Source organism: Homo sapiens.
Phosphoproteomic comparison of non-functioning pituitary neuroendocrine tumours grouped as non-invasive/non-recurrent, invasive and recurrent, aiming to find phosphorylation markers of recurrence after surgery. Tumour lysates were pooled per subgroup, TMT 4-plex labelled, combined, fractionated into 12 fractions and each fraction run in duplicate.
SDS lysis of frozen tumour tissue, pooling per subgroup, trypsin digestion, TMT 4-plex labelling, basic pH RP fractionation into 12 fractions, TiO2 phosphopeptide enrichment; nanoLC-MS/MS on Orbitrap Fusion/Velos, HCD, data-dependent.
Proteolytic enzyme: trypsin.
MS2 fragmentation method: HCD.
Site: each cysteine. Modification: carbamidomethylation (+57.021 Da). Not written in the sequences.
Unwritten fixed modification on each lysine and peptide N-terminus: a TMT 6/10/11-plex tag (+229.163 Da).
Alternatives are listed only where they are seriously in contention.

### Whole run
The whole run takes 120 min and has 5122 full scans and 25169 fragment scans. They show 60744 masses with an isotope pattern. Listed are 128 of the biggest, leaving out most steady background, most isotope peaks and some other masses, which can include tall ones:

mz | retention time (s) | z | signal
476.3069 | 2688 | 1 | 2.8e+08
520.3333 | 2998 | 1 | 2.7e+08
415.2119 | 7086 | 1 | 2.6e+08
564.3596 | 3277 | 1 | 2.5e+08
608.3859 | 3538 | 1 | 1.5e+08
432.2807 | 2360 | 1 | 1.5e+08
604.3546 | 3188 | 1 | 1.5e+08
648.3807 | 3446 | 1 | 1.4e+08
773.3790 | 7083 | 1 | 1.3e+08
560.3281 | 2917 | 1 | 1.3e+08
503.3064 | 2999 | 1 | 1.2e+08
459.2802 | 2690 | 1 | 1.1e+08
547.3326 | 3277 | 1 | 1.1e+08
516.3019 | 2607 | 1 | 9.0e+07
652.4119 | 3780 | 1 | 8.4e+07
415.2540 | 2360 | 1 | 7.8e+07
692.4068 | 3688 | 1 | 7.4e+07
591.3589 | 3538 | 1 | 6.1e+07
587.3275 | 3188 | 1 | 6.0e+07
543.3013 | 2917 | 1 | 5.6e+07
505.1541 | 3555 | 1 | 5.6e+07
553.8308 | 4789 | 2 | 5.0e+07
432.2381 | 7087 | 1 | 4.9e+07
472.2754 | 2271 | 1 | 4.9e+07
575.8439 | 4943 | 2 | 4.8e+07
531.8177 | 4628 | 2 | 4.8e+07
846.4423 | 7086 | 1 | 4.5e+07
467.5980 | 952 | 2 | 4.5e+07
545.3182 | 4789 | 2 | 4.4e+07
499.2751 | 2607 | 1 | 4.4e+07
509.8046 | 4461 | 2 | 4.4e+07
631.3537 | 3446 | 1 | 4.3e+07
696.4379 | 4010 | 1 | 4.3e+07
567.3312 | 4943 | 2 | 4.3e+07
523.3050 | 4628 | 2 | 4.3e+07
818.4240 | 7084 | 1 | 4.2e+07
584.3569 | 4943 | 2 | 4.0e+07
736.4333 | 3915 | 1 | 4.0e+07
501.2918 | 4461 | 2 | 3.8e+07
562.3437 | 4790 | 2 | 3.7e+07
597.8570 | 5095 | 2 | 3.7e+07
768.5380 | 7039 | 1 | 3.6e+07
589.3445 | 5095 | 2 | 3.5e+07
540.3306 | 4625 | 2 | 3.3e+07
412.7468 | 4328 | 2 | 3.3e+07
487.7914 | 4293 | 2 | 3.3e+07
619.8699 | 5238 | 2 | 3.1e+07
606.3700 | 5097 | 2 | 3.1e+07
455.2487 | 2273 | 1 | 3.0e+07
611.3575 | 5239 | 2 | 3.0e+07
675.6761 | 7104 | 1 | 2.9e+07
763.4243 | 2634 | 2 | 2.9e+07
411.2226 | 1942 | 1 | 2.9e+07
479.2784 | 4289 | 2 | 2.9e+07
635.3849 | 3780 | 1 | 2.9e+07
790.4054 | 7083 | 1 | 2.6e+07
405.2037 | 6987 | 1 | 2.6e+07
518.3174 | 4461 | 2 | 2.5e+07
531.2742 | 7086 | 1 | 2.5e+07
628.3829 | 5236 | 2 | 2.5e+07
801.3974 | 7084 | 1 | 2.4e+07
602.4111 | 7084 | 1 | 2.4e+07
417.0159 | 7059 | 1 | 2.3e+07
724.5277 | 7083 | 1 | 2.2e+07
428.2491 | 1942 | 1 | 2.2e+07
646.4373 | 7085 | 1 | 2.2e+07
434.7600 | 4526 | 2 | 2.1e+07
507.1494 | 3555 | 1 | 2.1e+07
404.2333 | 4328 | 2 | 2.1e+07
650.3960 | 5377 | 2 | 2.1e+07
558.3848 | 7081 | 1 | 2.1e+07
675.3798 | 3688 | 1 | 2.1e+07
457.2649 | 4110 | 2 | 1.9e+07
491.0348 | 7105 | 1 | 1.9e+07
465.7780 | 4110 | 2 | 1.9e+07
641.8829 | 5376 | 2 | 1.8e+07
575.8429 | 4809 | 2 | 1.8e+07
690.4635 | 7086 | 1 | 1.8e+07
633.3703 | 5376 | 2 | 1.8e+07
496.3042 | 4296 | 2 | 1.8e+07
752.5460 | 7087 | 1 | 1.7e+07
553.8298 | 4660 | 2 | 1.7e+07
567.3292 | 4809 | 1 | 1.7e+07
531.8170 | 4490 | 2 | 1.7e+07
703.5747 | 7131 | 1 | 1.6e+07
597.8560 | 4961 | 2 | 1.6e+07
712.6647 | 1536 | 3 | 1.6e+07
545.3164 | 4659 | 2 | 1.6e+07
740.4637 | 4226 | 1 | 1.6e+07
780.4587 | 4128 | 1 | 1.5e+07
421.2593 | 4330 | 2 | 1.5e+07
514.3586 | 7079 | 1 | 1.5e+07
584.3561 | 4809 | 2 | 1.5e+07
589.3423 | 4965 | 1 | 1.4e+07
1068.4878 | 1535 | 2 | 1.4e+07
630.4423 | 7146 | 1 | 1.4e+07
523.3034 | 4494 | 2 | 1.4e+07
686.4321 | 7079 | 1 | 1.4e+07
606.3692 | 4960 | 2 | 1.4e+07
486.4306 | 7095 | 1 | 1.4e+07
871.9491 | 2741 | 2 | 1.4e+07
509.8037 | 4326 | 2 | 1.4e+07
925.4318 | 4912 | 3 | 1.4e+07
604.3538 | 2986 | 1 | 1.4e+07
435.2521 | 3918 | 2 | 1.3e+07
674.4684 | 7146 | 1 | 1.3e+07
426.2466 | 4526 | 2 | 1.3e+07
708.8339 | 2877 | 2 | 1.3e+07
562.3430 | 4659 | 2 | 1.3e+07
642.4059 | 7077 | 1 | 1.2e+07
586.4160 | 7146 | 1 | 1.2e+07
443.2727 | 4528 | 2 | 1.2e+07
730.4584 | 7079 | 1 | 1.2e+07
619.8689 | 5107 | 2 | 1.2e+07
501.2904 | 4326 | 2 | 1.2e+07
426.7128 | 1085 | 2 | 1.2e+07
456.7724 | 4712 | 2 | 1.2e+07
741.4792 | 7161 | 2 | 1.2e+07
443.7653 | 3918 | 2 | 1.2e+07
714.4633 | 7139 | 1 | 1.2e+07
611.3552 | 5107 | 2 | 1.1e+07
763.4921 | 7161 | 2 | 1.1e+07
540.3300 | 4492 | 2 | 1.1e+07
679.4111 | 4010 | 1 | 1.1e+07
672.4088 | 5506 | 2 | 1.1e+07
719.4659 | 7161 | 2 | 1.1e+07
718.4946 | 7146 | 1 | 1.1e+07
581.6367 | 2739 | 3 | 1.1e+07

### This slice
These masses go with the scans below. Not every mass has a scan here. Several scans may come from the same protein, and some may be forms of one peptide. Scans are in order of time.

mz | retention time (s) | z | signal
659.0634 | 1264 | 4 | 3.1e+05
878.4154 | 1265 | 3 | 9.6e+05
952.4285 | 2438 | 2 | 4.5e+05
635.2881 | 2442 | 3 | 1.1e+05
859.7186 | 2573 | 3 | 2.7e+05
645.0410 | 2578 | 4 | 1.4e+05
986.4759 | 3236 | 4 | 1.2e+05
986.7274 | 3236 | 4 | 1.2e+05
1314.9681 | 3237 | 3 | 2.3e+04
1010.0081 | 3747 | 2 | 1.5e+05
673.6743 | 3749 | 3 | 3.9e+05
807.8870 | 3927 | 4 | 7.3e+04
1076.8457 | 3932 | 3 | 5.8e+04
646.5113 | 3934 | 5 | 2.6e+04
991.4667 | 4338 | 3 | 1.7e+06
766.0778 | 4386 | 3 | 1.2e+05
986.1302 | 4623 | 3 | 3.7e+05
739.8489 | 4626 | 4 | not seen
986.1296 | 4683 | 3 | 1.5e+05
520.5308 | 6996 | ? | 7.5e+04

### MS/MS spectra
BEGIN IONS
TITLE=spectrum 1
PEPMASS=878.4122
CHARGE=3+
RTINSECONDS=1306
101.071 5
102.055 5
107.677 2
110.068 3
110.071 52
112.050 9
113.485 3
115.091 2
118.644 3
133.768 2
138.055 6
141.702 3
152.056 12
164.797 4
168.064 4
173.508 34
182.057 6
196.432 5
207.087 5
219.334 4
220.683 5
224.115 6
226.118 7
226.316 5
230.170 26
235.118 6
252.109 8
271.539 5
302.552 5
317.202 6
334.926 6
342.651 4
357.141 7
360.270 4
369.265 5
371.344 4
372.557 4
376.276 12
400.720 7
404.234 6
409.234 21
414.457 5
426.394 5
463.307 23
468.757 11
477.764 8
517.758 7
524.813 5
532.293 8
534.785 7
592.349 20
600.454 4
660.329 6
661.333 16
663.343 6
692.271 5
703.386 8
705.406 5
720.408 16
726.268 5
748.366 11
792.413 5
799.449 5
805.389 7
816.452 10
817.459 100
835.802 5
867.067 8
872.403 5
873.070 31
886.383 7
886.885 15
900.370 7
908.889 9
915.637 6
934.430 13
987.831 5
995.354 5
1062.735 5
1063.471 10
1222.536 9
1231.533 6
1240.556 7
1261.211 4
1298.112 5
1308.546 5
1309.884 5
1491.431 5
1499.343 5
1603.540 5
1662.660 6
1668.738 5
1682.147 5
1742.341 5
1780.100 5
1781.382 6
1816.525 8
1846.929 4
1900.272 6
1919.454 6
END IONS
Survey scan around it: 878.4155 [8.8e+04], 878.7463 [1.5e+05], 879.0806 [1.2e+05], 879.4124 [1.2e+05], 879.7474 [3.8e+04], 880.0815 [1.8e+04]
Annotation:
- y1 +K, 376.276
- y2 +S, 463.307
- y3 +E, 592.349
- y4 +Q, 720.408
- y5 +P, 817.459
- y5²⁺, 409.234
- y6²⁺ +H, 477.764
- y7²⁺ +N, 534.785
- b1 +S, 317.202
- b2 +S, 404.234
- b3 +Q, 532.293
- b4 +E, 661.333
- b5 +S, 748.366
- b6 +G, 805.389
- b7 +E, 934.430
- b8 +E, 1063.471
- b15²⁺, 908.889
- y4-NH3, 703.386
- y5-H2O, 799.449
- y5-NH3²⁺, 400.720
- y6-H2O²⁺, 468.757
- precursor-H2O³⁺, 872.403
- NH-CO internal, 224.115
- PQ internal, 226.118
- HP internal, 235.118
- NH internal, 252.109
- imm(Q), 101.071
- imm(E), 102.055
- imm(H), 110.071
- whole tag, 230.170
Call: SSQESGEETGSQENHPQESK - 99%

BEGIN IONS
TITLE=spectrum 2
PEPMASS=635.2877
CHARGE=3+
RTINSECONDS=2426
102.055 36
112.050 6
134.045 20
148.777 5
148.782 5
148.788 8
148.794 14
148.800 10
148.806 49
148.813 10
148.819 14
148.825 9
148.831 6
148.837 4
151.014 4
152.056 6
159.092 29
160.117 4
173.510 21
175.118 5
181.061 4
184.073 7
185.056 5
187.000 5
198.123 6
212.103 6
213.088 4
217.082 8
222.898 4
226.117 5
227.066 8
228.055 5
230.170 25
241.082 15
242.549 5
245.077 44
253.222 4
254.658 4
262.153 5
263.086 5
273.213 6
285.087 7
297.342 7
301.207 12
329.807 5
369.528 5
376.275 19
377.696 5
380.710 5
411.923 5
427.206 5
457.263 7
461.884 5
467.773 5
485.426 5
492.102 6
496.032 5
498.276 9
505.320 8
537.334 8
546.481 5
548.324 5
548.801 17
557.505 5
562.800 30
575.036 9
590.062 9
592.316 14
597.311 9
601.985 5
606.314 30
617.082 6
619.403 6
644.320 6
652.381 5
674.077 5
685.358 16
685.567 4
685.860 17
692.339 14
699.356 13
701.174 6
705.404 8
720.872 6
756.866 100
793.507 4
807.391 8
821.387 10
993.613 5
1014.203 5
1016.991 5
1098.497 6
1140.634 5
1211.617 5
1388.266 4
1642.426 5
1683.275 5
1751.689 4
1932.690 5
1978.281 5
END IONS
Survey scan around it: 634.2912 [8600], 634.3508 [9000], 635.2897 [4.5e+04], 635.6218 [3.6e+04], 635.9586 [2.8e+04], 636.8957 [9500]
Annotation:
- y1 +D, 134.045
- y2 +E, 263.086
- b1 +A, 301.207
- b7²⁺, 498.276
- b8²⁺ +E, 562.800
- b9 +S, 1211.617
- b9²⁺, 606.314
- b10²⁺ +W, 699.356
- b11²⁺ +D, 756.866
- b12²⁺ +E, 821.387
- y2-H2O, 245.077
- b3-NH3, 537.334
- b9-H2O²⁺, 597.311
- a1, 273.213
- imm(E), 102.055
- imm(W), 159.092
- whole tag, 230.170
Call: APRPQSEESWDEED - 99%

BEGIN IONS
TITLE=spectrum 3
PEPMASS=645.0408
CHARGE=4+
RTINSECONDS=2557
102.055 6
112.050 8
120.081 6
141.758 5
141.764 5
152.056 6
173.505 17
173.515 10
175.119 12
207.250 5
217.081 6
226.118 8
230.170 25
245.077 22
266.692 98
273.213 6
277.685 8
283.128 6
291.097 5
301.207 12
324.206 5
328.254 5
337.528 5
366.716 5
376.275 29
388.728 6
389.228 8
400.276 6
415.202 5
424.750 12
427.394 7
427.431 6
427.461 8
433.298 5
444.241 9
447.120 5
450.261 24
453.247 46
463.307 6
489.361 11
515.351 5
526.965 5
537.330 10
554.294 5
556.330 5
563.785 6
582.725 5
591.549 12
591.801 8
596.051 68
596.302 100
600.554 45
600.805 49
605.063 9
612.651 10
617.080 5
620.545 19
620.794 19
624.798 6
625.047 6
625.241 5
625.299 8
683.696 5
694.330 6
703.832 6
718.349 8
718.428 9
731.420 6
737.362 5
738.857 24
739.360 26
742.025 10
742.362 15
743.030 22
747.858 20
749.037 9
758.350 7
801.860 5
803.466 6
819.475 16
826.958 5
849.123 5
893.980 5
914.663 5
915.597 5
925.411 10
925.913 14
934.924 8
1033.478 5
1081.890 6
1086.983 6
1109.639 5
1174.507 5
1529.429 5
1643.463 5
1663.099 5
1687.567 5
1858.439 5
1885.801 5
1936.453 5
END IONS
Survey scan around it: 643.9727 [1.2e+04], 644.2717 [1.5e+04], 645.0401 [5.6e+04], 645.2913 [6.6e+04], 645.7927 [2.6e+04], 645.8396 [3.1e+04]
Annotation:
- y1 +R, 175.119
- y2²⁺ +K, 266.692
- y3²⁺ +D, 324.206
- y4²⁺ +E, 388.728
- y5²⁺ +E, 453.247
- b1 +A, 301.207
- b3²⁺ +PR, 277.685
- y2-NH3, 515.351
- y5-H2O²⁺, 444.241
- b3-NH3, 537.330
- b6-H3PO4²⁺, 424.750
- a1, 273.213
- precursor-H3PO4⁴⁺, 620.545
- imm(E), 102.055
- whole tag, 230.170
- precursor-H3PO4⁴⁺+i, 620.794
Call: APRPQS[+79.9663]EES[+79.9663]WDEEDKR - 99%

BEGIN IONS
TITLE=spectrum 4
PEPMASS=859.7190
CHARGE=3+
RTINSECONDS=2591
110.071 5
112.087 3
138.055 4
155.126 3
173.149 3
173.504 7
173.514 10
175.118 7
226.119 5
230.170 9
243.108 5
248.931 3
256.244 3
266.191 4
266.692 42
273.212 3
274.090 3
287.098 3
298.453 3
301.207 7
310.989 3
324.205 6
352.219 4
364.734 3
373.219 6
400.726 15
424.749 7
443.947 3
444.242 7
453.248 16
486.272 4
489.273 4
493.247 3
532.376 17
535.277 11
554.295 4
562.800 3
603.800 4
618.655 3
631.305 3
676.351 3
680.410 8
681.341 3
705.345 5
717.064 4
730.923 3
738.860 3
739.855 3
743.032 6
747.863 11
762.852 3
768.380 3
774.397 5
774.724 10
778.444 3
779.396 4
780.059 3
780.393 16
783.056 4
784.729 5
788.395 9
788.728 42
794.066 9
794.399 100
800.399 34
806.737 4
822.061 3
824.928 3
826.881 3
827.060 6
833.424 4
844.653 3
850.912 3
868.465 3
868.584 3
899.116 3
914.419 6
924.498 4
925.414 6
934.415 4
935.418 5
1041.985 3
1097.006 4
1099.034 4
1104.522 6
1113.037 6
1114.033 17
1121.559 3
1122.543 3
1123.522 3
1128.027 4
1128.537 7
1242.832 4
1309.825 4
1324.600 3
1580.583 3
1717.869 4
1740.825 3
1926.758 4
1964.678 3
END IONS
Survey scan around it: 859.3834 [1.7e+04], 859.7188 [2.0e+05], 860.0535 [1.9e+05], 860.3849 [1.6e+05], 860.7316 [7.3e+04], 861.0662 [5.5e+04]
Same neutral mass as scan 3, at another charge. The peaks in common include scan 3's b1, y1, y2²⁺, y3²⁺ and y5²⁺.
Annotation:
- y1 +R, 175.118
- y2 +K, 532.376
- y2²⁺, 266.692
- y3²⁺ +D, 324.205
- y5²⁺ +EE, 453.248
- y7²⁺ +WD, 603.800
- b1 +A, 301.207
- y5-H2O²⁺, 444.242
- b6-H3PO4²⁺, 424.749
- b7-H3PO4²⁺, 489.273
- a1, 273.212
- precursor-H3PO4³⁺, 827.060
- imm(R-NH3), 112.087
- whole tag, 230.170
Call: APRPQS[+79.9663]EES[+79.9663]WDEEDKR - 99%

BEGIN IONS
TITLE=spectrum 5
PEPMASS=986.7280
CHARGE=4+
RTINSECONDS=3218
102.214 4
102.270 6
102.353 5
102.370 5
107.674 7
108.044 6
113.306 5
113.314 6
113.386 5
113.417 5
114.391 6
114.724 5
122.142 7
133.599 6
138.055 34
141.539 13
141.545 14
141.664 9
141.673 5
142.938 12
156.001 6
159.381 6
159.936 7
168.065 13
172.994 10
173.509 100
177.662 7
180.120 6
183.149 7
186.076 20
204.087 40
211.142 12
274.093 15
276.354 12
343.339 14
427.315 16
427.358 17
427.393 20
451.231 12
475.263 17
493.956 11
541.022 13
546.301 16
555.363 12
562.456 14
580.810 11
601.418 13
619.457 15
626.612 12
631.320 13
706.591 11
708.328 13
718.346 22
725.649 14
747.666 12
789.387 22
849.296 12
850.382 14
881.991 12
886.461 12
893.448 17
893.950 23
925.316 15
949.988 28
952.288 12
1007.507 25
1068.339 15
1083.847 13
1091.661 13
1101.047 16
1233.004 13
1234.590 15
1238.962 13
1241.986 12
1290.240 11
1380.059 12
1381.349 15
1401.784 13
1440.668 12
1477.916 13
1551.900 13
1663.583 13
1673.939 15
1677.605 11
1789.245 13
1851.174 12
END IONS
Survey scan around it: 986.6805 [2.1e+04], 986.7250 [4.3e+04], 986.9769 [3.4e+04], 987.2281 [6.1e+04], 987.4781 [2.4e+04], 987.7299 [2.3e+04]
Annotation:
- y5, 475.263
- y6 +A, 546.301
- y8 +GD, 718.346
- y9 +A, 789.387
- b14²⁺, 893.448
- b15²⁺ +L, 949.988
- b16²⁺ +N[+0.9840], 1007.507
- b14²⁺+i, 893.950
Call: EIQQELSSGRNEGQLN[+0.9840]GETNTPIEGNQAGDAAASAR with an M+1 precursor - 55%

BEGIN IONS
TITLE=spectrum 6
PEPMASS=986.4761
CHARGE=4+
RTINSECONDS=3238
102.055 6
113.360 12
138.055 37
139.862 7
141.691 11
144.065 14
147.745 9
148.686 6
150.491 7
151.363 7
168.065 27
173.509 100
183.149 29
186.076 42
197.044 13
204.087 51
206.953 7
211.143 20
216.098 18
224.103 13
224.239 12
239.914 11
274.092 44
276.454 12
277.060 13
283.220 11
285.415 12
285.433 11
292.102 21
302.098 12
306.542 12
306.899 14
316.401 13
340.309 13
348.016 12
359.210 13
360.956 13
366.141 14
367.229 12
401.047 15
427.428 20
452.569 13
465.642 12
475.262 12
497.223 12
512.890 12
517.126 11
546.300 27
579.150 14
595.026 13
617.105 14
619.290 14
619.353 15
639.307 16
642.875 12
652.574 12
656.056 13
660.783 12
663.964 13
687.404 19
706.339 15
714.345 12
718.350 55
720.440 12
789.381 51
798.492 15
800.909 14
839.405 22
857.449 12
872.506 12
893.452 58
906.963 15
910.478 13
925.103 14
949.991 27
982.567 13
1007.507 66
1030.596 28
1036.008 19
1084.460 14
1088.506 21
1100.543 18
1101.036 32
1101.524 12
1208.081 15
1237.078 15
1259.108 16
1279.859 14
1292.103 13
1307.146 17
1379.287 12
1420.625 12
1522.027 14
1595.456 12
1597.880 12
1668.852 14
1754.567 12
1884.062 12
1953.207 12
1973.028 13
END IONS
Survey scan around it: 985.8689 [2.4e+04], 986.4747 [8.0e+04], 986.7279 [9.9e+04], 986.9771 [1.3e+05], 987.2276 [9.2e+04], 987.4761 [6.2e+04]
Annotation:
- y5, 475.262
- y6 +A, 546.300
- y8 +GD, 718.350
- y9 +A, 789.381
- y12 +GNQ, 1088.506
- y15²⁺ +PIE, 714.345
- b1 +E, 359.210
- b5, 857.449
- b12²⁺, 800.909
- b14²⁺ +GQ, 893.452
- b15²⁺ +L, 949.991
- b16²⁺ +N[+0.9840], 1007.507
- b17²⁺ +G, 1036.008
- b18²⁺ +E, 1100.543
- b20²⁺ +TN, 1208.081
- b22²⁺ +TP, 1307.146
- N[+0.9840]GE internal, 302.098
- PIEGNQ internal, 639.307
- imm(E), 102.055
- b18²⁺+i, 1101.036
Call: EIQQELSSGRNEGQLN[+0.9840]GETNTPIEGNQAGDAAASAR - 90%

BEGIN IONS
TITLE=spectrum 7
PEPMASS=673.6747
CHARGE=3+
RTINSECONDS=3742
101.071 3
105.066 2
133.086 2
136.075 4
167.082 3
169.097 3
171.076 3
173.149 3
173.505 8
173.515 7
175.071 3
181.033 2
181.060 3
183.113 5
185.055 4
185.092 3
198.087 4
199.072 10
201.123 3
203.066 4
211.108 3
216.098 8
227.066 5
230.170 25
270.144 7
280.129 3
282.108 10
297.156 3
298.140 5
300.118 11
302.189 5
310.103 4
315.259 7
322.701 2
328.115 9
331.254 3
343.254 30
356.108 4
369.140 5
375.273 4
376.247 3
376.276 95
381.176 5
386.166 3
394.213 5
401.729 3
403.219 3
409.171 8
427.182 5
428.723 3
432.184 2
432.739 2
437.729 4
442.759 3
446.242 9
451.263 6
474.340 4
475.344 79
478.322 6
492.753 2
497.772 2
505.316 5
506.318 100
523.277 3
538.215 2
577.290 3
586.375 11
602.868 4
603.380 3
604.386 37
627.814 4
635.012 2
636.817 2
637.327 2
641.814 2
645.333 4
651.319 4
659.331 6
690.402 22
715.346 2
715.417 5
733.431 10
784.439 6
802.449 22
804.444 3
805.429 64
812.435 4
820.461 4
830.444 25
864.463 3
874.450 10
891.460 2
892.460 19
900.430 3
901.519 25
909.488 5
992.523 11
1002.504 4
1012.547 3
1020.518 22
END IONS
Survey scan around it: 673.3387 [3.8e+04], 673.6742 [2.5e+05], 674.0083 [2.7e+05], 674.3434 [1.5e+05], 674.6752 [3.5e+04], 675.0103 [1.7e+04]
Annotation:
- y1 +K, 376.276
- y2 +V, 475.344
- y3 +E, 604.386
- y4 +E, 733.431
- y5 +S[+79.9663], 900.430
- b1 +L, 343.254
- b2 +Y, 506.318
- b4 +PS, 690.402
- b5 +D, 805.429
- b6 +S, 892.460
- b7 +Q, 1020.518
- y3-H2O, 586.375
- y4-H2O, 715.417
- y5-H3PO4, 802.449
- y5-H3PO4²⁺, 401.729
- y6-H3PO4, 901.519
- y6-H3PO4²⁺, 451.263
- b6-H2O, 874.450
- b7-H2O, 1002.504
- a1, 315.259
- a2, 478.322
- a6, 864.463
- a7, 992.523
- PS-H2O internal, 167.082
- SD-CO internal, 175.071
- SD-H2O internal, 185.055
- PS internal, 185.092
- SQ-H2O internal, 198.087
- SD internal, 203.066
- SQ internal, 216.098
- PSD-H2O internal, 282.108
- PSD internal, 300.118
- imm(Q), 101.071
- imm(Y), 136.075
- whole tag, 230.170
Call: LYPSDSQVS[+79.9663]EEVK - 99%

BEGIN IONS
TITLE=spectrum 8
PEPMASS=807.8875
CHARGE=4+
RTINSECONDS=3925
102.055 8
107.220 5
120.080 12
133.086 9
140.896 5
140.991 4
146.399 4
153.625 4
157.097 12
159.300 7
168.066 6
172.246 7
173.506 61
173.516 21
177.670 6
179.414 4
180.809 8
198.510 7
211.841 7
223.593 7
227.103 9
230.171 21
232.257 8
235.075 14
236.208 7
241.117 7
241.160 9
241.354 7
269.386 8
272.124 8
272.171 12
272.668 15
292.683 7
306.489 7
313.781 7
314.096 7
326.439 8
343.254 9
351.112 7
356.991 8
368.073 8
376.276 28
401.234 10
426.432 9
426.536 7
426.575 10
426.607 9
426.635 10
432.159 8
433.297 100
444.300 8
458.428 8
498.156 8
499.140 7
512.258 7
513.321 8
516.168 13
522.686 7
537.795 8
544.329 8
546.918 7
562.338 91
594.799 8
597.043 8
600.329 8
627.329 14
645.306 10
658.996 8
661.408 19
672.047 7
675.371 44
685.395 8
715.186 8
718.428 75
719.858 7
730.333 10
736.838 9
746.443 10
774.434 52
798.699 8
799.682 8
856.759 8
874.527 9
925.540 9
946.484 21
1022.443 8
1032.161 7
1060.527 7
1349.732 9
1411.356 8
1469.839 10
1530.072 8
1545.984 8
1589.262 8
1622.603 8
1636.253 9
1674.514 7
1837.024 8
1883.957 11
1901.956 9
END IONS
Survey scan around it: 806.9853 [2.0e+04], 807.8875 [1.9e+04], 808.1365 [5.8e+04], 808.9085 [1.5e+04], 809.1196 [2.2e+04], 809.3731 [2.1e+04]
Annotation:
- y1 +K, 376.276
- y2 +G, 433.297
- y3 +E, 562.338
- y4 +V, 661.408
- y5 +G, 718.428
- y7 +GV, 874.527
- b1 +L, 343.254
- b2 +T, 444.300
- b4 +CA, 675.371
- b5 +V, 774.434
- b7 +GD, 946.484
- b9 +GG, 1060.527
- y3-H2O, 544.329
- y3-H2O²⁺, 272.668
- a5, 746.443
- VGD internal, 272.124
- imm(E), 102.055
- whole tag, 230.171
Call: LTCAVGDGGNDVSM[+15.9949]IQESDCGVGVEGK - 90%

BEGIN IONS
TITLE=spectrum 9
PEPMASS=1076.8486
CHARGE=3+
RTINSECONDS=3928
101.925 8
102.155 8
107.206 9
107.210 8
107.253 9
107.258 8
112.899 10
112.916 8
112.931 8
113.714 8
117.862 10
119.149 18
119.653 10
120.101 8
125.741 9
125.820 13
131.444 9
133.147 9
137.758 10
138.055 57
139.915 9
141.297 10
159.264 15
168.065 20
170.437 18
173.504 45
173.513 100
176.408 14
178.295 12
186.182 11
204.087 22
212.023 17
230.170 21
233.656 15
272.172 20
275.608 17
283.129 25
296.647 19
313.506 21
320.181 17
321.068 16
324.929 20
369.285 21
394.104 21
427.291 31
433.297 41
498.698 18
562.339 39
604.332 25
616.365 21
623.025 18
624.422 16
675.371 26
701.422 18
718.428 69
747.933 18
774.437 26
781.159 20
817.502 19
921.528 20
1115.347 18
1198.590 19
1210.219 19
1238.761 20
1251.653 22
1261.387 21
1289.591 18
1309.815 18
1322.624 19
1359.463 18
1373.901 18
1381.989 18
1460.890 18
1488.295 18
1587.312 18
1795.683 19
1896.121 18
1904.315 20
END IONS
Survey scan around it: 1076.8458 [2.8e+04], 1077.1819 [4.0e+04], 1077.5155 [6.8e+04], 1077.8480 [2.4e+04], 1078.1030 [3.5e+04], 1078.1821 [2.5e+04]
The same neutral mass as scan 8, at another charge and at about the same time. Shared peaks include that scan's b4, b5, y2, y3 and y5.
Annotation:
- y2 +GK, 433.297
- y3 +E, 562.339
- y5 +GV, 718.428
- y6 +V, 817.502
- b3 +LTC, 604.332
- b4 +A, 675.371
- b5 +V, 774.437
- b11, 1289.591
- whole tag, 230.170
Call: LTCAVGDGGNDVSM[+15.9949]IQESDCGVGVEGK - 90%

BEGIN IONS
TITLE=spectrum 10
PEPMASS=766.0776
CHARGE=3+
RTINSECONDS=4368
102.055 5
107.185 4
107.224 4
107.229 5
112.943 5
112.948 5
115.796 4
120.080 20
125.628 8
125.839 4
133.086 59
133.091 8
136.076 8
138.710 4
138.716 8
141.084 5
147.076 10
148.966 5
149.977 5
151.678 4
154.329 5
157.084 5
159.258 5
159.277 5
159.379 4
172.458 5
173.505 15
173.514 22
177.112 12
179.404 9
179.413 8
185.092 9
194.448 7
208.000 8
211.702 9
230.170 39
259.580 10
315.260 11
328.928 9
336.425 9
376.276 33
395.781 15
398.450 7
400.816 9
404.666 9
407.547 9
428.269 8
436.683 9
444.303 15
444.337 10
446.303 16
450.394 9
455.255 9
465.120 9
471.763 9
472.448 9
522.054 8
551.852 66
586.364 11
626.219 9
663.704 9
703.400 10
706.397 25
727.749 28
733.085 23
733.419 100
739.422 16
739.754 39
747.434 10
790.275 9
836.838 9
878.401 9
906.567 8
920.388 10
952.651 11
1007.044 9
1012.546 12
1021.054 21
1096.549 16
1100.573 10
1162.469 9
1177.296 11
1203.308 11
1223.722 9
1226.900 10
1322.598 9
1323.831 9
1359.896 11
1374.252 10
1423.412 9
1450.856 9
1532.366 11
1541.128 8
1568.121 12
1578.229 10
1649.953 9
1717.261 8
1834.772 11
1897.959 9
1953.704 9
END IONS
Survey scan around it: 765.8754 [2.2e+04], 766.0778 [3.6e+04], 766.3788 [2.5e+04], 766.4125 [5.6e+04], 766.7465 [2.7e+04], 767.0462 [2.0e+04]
Annotation:
- y1 +K, 376.276
- y3²⁺ +GK, 395.781
- y4²⁺ +T, 446.303
- y6²⁺ +PN, 551.852
- b2 +LT, 444.303
- b4 +FD, 706.397
- y7-H3PO4²⁺, 586.364
- b8-H3PO4, 1096.549
- a1, 315.260
- precursor-H3PO4³⁺, 733.419
- imm(F), 120.080
- whole tag, 230.170
Call: LTFDSSFS[+79.9663]PNTGKK - 85%; or LTFDS[+79.9663]SFSPNTGKK - 5%

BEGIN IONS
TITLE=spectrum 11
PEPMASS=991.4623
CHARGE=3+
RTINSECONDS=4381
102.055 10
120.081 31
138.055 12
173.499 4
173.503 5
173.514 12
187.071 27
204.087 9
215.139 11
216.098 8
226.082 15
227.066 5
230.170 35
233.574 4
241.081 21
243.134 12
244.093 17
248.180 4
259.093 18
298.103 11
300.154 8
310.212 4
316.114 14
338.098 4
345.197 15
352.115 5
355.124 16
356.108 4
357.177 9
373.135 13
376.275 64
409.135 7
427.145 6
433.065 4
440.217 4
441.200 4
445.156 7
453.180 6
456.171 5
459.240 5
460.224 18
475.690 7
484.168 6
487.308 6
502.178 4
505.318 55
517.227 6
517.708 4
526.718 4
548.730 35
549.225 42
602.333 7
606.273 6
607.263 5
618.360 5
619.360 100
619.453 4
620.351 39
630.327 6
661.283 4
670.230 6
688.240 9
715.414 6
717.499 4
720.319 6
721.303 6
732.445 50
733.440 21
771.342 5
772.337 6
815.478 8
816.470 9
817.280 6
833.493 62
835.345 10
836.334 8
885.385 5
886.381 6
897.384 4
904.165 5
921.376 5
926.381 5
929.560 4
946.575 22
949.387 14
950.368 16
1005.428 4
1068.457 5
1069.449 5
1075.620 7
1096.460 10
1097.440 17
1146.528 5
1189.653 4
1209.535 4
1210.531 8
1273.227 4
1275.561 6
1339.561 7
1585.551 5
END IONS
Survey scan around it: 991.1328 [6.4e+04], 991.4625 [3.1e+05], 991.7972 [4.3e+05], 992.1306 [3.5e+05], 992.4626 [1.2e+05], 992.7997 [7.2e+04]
Annotation:
- y1 +K, 376.275
- y2 +E, 505.318
- y3 +N, 619.360
- y4 +L, 732.445
- y5 +T, 833.493
- y6 +L, 946.575
- y7 +E, 1075.620
- y8 +N, 1189.653
- b1 +D, 345.197
- b2 +N[+0.9840], 460.224
- b3 +M[+15.9949], 607.263
- b4 +N, 721.303
- b5 +D, 836.334
- b6 +N, 950.368
- b7 +F, 1097.440
- b8 +L, 1210.531
- b9 +E, 1339.561
- y2-H2O, 487.308
- y3-NH3, 602.333
- y4-NH3, 715.414
- y5-H2O, 815.478
- y5-NH3, 816.470
- b8-CH4SO, 1146.528
- b9-CH4SO, 1275.561
- a7, 1069.449
- EG internal, 187.071
- LT internal, 215.139
- EN-CO internal, 216.098
- EN-H2O internal, 226.082
- EE-H2O internal, 241.081
- LE internal, 243.134
- EN internal, 244.093
- EE internal, 259.093
- EGE-H2O internal, 298.103
- LEG internal, 300.154
- EGE internal, 316.114
- EEN-H2O internal, 355.124
- NEL internal, 357.177
- EEN internal, 373.135
- EGEE internal, 445.156
- EEEN internal, 502.178
- imm(E), 102.055
- imm(F), 120.081
- whole tag, 230.170
Call: DN[+0.9840]M[+15.9949]NDNFLEGEEENELTLNEK - 45%; or DNM[+15.9949]NDN[+0.9840]FLEGEEENELTLNEK - 30%; or DNM[+15.9949]N[+0.9840]DNFLEGEEENELTLNEK - 25%

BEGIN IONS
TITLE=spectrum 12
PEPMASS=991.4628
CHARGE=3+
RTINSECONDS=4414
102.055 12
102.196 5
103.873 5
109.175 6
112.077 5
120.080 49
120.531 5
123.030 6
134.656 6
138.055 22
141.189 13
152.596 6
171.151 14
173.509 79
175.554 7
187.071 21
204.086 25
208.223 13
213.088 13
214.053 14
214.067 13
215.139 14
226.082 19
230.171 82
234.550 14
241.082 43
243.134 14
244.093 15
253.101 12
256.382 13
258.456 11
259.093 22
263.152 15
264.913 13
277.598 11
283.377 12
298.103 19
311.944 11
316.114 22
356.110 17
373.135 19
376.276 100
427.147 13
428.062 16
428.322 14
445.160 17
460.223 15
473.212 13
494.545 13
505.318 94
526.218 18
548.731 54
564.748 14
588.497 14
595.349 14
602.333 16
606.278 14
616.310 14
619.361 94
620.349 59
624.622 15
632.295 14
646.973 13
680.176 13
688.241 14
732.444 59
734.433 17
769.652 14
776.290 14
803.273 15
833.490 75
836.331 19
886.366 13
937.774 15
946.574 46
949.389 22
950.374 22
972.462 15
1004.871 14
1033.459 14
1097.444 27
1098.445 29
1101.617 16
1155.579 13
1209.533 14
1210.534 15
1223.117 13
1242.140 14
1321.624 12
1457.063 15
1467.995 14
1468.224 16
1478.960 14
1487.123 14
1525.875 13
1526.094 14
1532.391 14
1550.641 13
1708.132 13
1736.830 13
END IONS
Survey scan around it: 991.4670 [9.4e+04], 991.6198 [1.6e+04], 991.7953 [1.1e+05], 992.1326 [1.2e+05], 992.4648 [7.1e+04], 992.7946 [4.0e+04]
Annotation:
- y1 +K, 376.276
- y2 +E, 505.318
- y3 +N, 619.361
- y4 +L, 732.444
- y5 +T, 833.490
- y6 +L, 946.574
- b2 +DN[+0.9840], 460.223
- b5 +M[+15.9949]ND, 836.331
- b6 +N, 950.374
- b7 +F, 1097.444
- b8 +L, 1210.534
- y3-NH3, 602.333
- EGE-H2O internal, 298.103
- EGE internal, 316.114
- EEN internal, 373.135
- imm(E), 102.055
- imm(F), 120.080
- whole tag, 230.171
- b7+i, 1098.445
Call: DN[+0.9840]M[+15.9949]NDNFLEGEEENELTLNEK - 60%; or DNM[+15.9949]N[+0.9840]DNFLEGEEENELTLNEK - 35%

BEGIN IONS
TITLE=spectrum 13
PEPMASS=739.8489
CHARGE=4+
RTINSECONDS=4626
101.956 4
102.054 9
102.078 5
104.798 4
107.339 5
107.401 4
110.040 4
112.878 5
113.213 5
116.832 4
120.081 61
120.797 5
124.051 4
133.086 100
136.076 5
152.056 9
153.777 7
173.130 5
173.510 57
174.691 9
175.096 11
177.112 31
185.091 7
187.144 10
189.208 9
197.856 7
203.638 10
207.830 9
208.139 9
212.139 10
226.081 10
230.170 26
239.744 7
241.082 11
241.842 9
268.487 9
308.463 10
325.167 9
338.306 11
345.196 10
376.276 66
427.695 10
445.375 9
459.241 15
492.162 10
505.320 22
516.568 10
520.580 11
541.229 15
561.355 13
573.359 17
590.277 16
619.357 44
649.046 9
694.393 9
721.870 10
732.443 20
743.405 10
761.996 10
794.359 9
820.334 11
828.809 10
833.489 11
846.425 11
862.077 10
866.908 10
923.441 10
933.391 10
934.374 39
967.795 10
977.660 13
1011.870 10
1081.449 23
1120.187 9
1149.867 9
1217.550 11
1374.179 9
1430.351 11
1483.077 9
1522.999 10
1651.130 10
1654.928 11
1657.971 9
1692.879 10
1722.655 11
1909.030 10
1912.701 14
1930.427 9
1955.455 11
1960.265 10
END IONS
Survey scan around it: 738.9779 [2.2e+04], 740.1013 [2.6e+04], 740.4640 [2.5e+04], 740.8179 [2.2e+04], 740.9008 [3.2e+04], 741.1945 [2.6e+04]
Annotation:
- y1 +K, 376.276
- y2 +E, 505.320
- y3 +N, 619.357
- y4 +L, 732.443
- y5 +T, 833.489
- b1 +D, 345.196
- b2 +N, 459.241
- b3 +M, 590.277
- b5 +N[+0.9840]D, 820.334
- b6 +N, 934.374
- b7 +F, 1081.449
- imm(E), 102.054
- imm(F), 120.081
- whole tag, 230.170
Call: DNMN[+0.9840]DNFLEGEEENELTLNEK - 85%; or DNMNDN[+0.9840]FLEGEEENELTLNEK - 10%

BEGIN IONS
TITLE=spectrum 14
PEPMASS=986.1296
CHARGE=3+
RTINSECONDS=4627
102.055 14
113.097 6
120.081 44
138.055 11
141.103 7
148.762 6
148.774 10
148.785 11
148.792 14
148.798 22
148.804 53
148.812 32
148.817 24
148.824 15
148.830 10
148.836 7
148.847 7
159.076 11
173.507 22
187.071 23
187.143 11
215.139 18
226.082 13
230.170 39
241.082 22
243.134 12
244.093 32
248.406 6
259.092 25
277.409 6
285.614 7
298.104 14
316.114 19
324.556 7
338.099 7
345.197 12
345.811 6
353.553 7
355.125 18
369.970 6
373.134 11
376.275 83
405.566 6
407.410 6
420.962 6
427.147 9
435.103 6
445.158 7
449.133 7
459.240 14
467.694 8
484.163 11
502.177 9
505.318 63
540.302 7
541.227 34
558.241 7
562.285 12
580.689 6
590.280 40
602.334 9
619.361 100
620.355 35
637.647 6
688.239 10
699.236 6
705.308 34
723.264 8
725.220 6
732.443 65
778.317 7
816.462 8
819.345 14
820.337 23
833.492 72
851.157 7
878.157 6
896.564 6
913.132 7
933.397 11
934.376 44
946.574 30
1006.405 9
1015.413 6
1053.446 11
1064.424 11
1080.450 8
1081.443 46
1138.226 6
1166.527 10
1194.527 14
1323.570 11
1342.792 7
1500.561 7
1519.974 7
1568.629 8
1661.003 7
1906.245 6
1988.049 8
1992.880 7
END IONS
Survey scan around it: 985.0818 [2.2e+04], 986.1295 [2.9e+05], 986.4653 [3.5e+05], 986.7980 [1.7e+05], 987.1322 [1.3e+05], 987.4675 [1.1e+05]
The same neutral mass as scan 13, in a different charge state and at about the same time. Recurring here: that scan's b5, b6, b7, y1, y2, y3, y4 and y5.
Annotation:
- y1 +K, 376.275
- y2 +E, 505.318
- y3 +N, 619.361
- y4 +L, 732.443
- y5 +T, 833.492
- y6 +L, 946.574
- b1 +D, 345.197
- b2 +N, 459.240
- b3 +M, 590.280
- b4 +N[+0.9840], 705.308
- b5 +D, 820.337
- b6 +N, 934.376
- b7 +F, 1081.443
- b8 +L, 1194.527
- b9 +E, 1323.570
- y3-NH3, 602.334
- y5-NH3, 816.462
- b7-NH3, 1064.424
- a3, 562.285
- a7, 1053.446
- a8, 1166.527
- EG-CO internal, 159.076
- EG internal, 187.071
- LT-CO internal, 187.143
- LT internal, 215.139
- EN-H2O internal, 226.082
- EE-H2O internal, 241.082
- LE internal, 243.134
- EN internal, 244.093
- EE internal, 259.092
- EGE-H2O internal, 298.104
- EGE internal, 316.114
- EEN-H2O internal, 355.125
- EEN internal, 373.134
- EGEE internal, 445.158
- EEEN internal, 502.177
- imm(E), 102.055
- imm(F), 120.081
- whole tag, 230.170
Call: DNMN[+0.9840]DNFLEGEEENELTLNEK - 98%

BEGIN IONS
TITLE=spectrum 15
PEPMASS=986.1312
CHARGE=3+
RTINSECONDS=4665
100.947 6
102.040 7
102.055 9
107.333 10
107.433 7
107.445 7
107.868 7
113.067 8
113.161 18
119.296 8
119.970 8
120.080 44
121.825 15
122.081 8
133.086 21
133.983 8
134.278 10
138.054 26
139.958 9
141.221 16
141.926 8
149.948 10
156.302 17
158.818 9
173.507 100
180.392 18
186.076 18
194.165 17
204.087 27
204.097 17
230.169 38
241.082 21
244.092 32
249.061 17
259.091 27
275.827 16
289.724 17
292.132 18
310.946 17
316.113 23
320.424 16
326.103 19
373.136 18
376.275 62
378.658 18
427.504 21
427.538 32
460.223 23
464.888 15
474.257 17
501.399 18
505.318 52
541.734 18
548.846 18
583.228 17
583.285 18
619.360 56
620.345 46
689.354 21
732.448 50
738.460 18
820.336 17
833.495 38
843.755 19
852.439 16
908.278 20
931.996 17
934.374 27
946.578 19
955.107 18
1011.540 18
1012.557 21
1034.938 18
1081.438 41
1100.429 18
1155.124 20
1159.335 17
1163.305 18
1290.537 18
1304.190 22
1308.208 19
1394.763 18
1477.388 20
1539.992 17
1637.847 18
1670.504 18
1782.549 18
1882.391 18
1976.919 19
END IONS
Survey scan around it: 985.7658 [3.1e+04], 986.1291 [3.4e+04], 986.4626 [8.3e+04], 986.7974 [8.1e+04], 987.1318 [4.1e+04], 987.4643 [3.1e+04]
The same precursor as scan 14. A modification may sit on another residue here, which would move the fragments between the two sites. Shared peaks include that scan's b6, b7, y1, y2, y3, y4, y5 and y6.
Annotation:
- y1 +K, 376.275
- y2 +E, 505.318
- y3 +N, 619.360
- y4 +L, 732.448
- y5 +T, 833.495
- y6 +L, 946.578
- b2 +DN[+0.9840], 460.223
- b5 +MND, 820.336
- b6 +N, 934.374
- b7 +F, 1081.438
- EGE internal, 316.113
- EEN internal, 373.136
- imm(E), 102.055
- imm(F), 120.080
- whole tag, 230.169
Call: DN[+0.9840]MNDNFLEGEEENELTLNEK - 95%

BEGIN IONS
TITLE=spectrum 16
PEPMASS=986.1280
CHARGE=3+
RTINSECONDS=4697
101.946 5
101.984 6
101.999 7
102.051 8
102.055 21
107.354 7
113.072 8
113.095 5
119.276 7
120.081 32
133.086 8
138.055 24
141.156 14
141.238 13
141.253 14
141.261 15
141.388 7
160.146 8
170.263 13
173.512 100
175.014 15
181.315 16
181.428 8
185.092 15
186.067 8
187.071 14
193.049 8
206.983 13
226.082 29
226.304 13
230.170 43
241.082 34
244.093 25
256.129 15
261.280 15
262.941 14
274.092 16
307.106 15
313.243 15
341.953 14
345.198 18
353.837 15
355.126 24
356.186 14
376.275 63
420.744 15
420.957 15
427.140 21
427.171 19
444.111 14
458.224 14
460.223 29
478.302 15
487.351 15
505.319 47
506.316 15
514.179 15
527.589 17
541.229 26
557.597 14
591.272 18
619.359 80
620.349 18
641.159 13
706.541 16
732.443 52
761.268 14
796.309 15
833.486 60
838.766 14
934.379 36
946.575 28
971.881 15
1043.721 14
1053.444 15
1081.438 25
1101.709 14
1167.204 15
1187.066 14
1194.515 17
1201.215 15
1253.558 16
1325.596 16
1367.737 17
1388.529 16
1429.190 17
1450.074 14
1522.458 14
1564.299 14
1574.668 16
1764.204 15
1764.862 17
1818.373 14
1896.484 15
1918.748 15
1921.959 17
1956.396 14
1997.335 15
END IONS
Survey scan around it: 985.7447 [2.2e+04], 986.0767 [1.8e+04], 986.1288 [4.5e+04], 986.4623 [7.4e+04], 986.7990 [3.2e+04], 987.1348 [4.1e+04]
The same neutral mass as scan 13, at another charge. A modification may sit on another residue here, which would move the fragments between the two sites. Shared peaks include that scan's b1, b6, b7, y1, y2, y3, y4 and y5.
Annotation:
- y1 +K, 376.275
- y2 +E, 505.319
- y3 +N, 619.359
- y4 +L, 732.443
- y5 +T, 833.486
- y6 +L, 946.575
- b1 +D, 345.198
- b2 +N[+0.9840], 460.223
- b3 +M, 591.272
- b6 +NDN, 934.379
- b7 +F, 1081.438
- b8 +L, 1194.515
- a7, 1053.444
- NELT internal, 458.224
- imm(E), 102.055
- imm(F), 120.081
- whole tag, 230.170
Call: DN[+0.9840]MNDNFLEGEEENELTLNEK - 98%

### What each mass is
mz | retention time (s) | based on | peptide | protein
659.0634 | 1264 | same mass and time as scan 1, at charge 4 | SSQESGEETGSQENHPQESK | CHGB
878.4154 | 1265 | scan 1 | SSQESGEETGSQENHPQESK | CHGB
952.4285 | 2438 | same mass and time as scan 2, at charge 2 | APRPQSEESWDEED | CHGB
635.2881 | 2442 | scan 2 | APRPQSEESWDEED | CHGB
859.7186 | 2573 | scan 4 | APRPQS[+79.9663]EES[+79.9663]WDEEDKR | CHGB
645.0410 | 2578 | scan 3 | APRPQS[+79.9663]EES[+79.9663]WDEEDKR | CHGB
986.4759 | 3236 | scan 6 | EIQQELSSGRNEGQLN[+0.9840]GETNTPIEGNQAGDAAASAR | SON
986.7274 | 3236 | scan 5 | EIQQELSSGRNEGQLN[+0.9840]GETNTPIEGNQAGDAAASAR with an M+1 precursor (uncertain) | SON, if the peptide is right
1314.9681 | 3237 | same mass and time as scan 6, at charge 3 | EIQQELSSGRNEGQLN[+0.9840]GETNTPIEGNQAGDAAASAR | SON
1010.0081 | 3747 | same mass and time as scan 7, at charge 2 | LYPSDSQVS[+79.9663]EEVK | CHGB
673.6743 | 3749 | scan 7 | LYPSDSQVS[+79.9663]EEVK | CHGB
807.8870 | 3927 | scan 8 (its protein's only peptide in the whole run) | LTCAVGDGGNDVSM[+15.9949]IQESDCGVGVEGK | ATP9A (rests on one peptide)
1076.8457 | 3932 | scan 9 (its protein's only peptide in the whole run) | LTCAVGDGGNDVSM[+15.9949]IQESDCGVGVEGK | ATP9A (rests on one peptide)
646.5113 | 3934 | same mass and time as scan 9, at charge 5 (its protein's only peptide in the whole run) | LTCAVGDGGNDVSM[+15.9949]IQESDCGVGVEGK | ATP9A (rests on one peptide)
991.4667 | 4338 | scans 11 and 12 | DN[+0.9840]M[+15.9949]NDNFLEGEEENELTLNEK (site uncertain) | CHGB
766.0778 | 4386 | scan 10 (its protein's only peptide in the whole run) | LTFDSSFS[+79.9663]PNTGKK (site uncertain) | VDAC1 (rests on one peptide)
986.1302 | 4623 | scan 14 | DNMN[+0.9840]DNFLEGEEENELTLNEK | CHGB
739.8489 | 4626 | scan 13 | DNMN[+0.9840]DNFLEGEEENELTLNEK (site uncertain) | CHGB
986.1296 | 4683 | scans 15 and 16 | DN[+0.9840]MNDNFLEGEEENELTLNEK | CHGB
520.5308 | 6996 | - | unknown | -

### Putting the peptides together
- Scans 1, 2, 3, 4, 7, 11, 12, 13, 14, 15 and 16: 5 peptides of Secretogranin-1 (CHGB, P05060). These scans cover residues 141-153, 235-254, 372-387 and 540-560 of its 677 residues.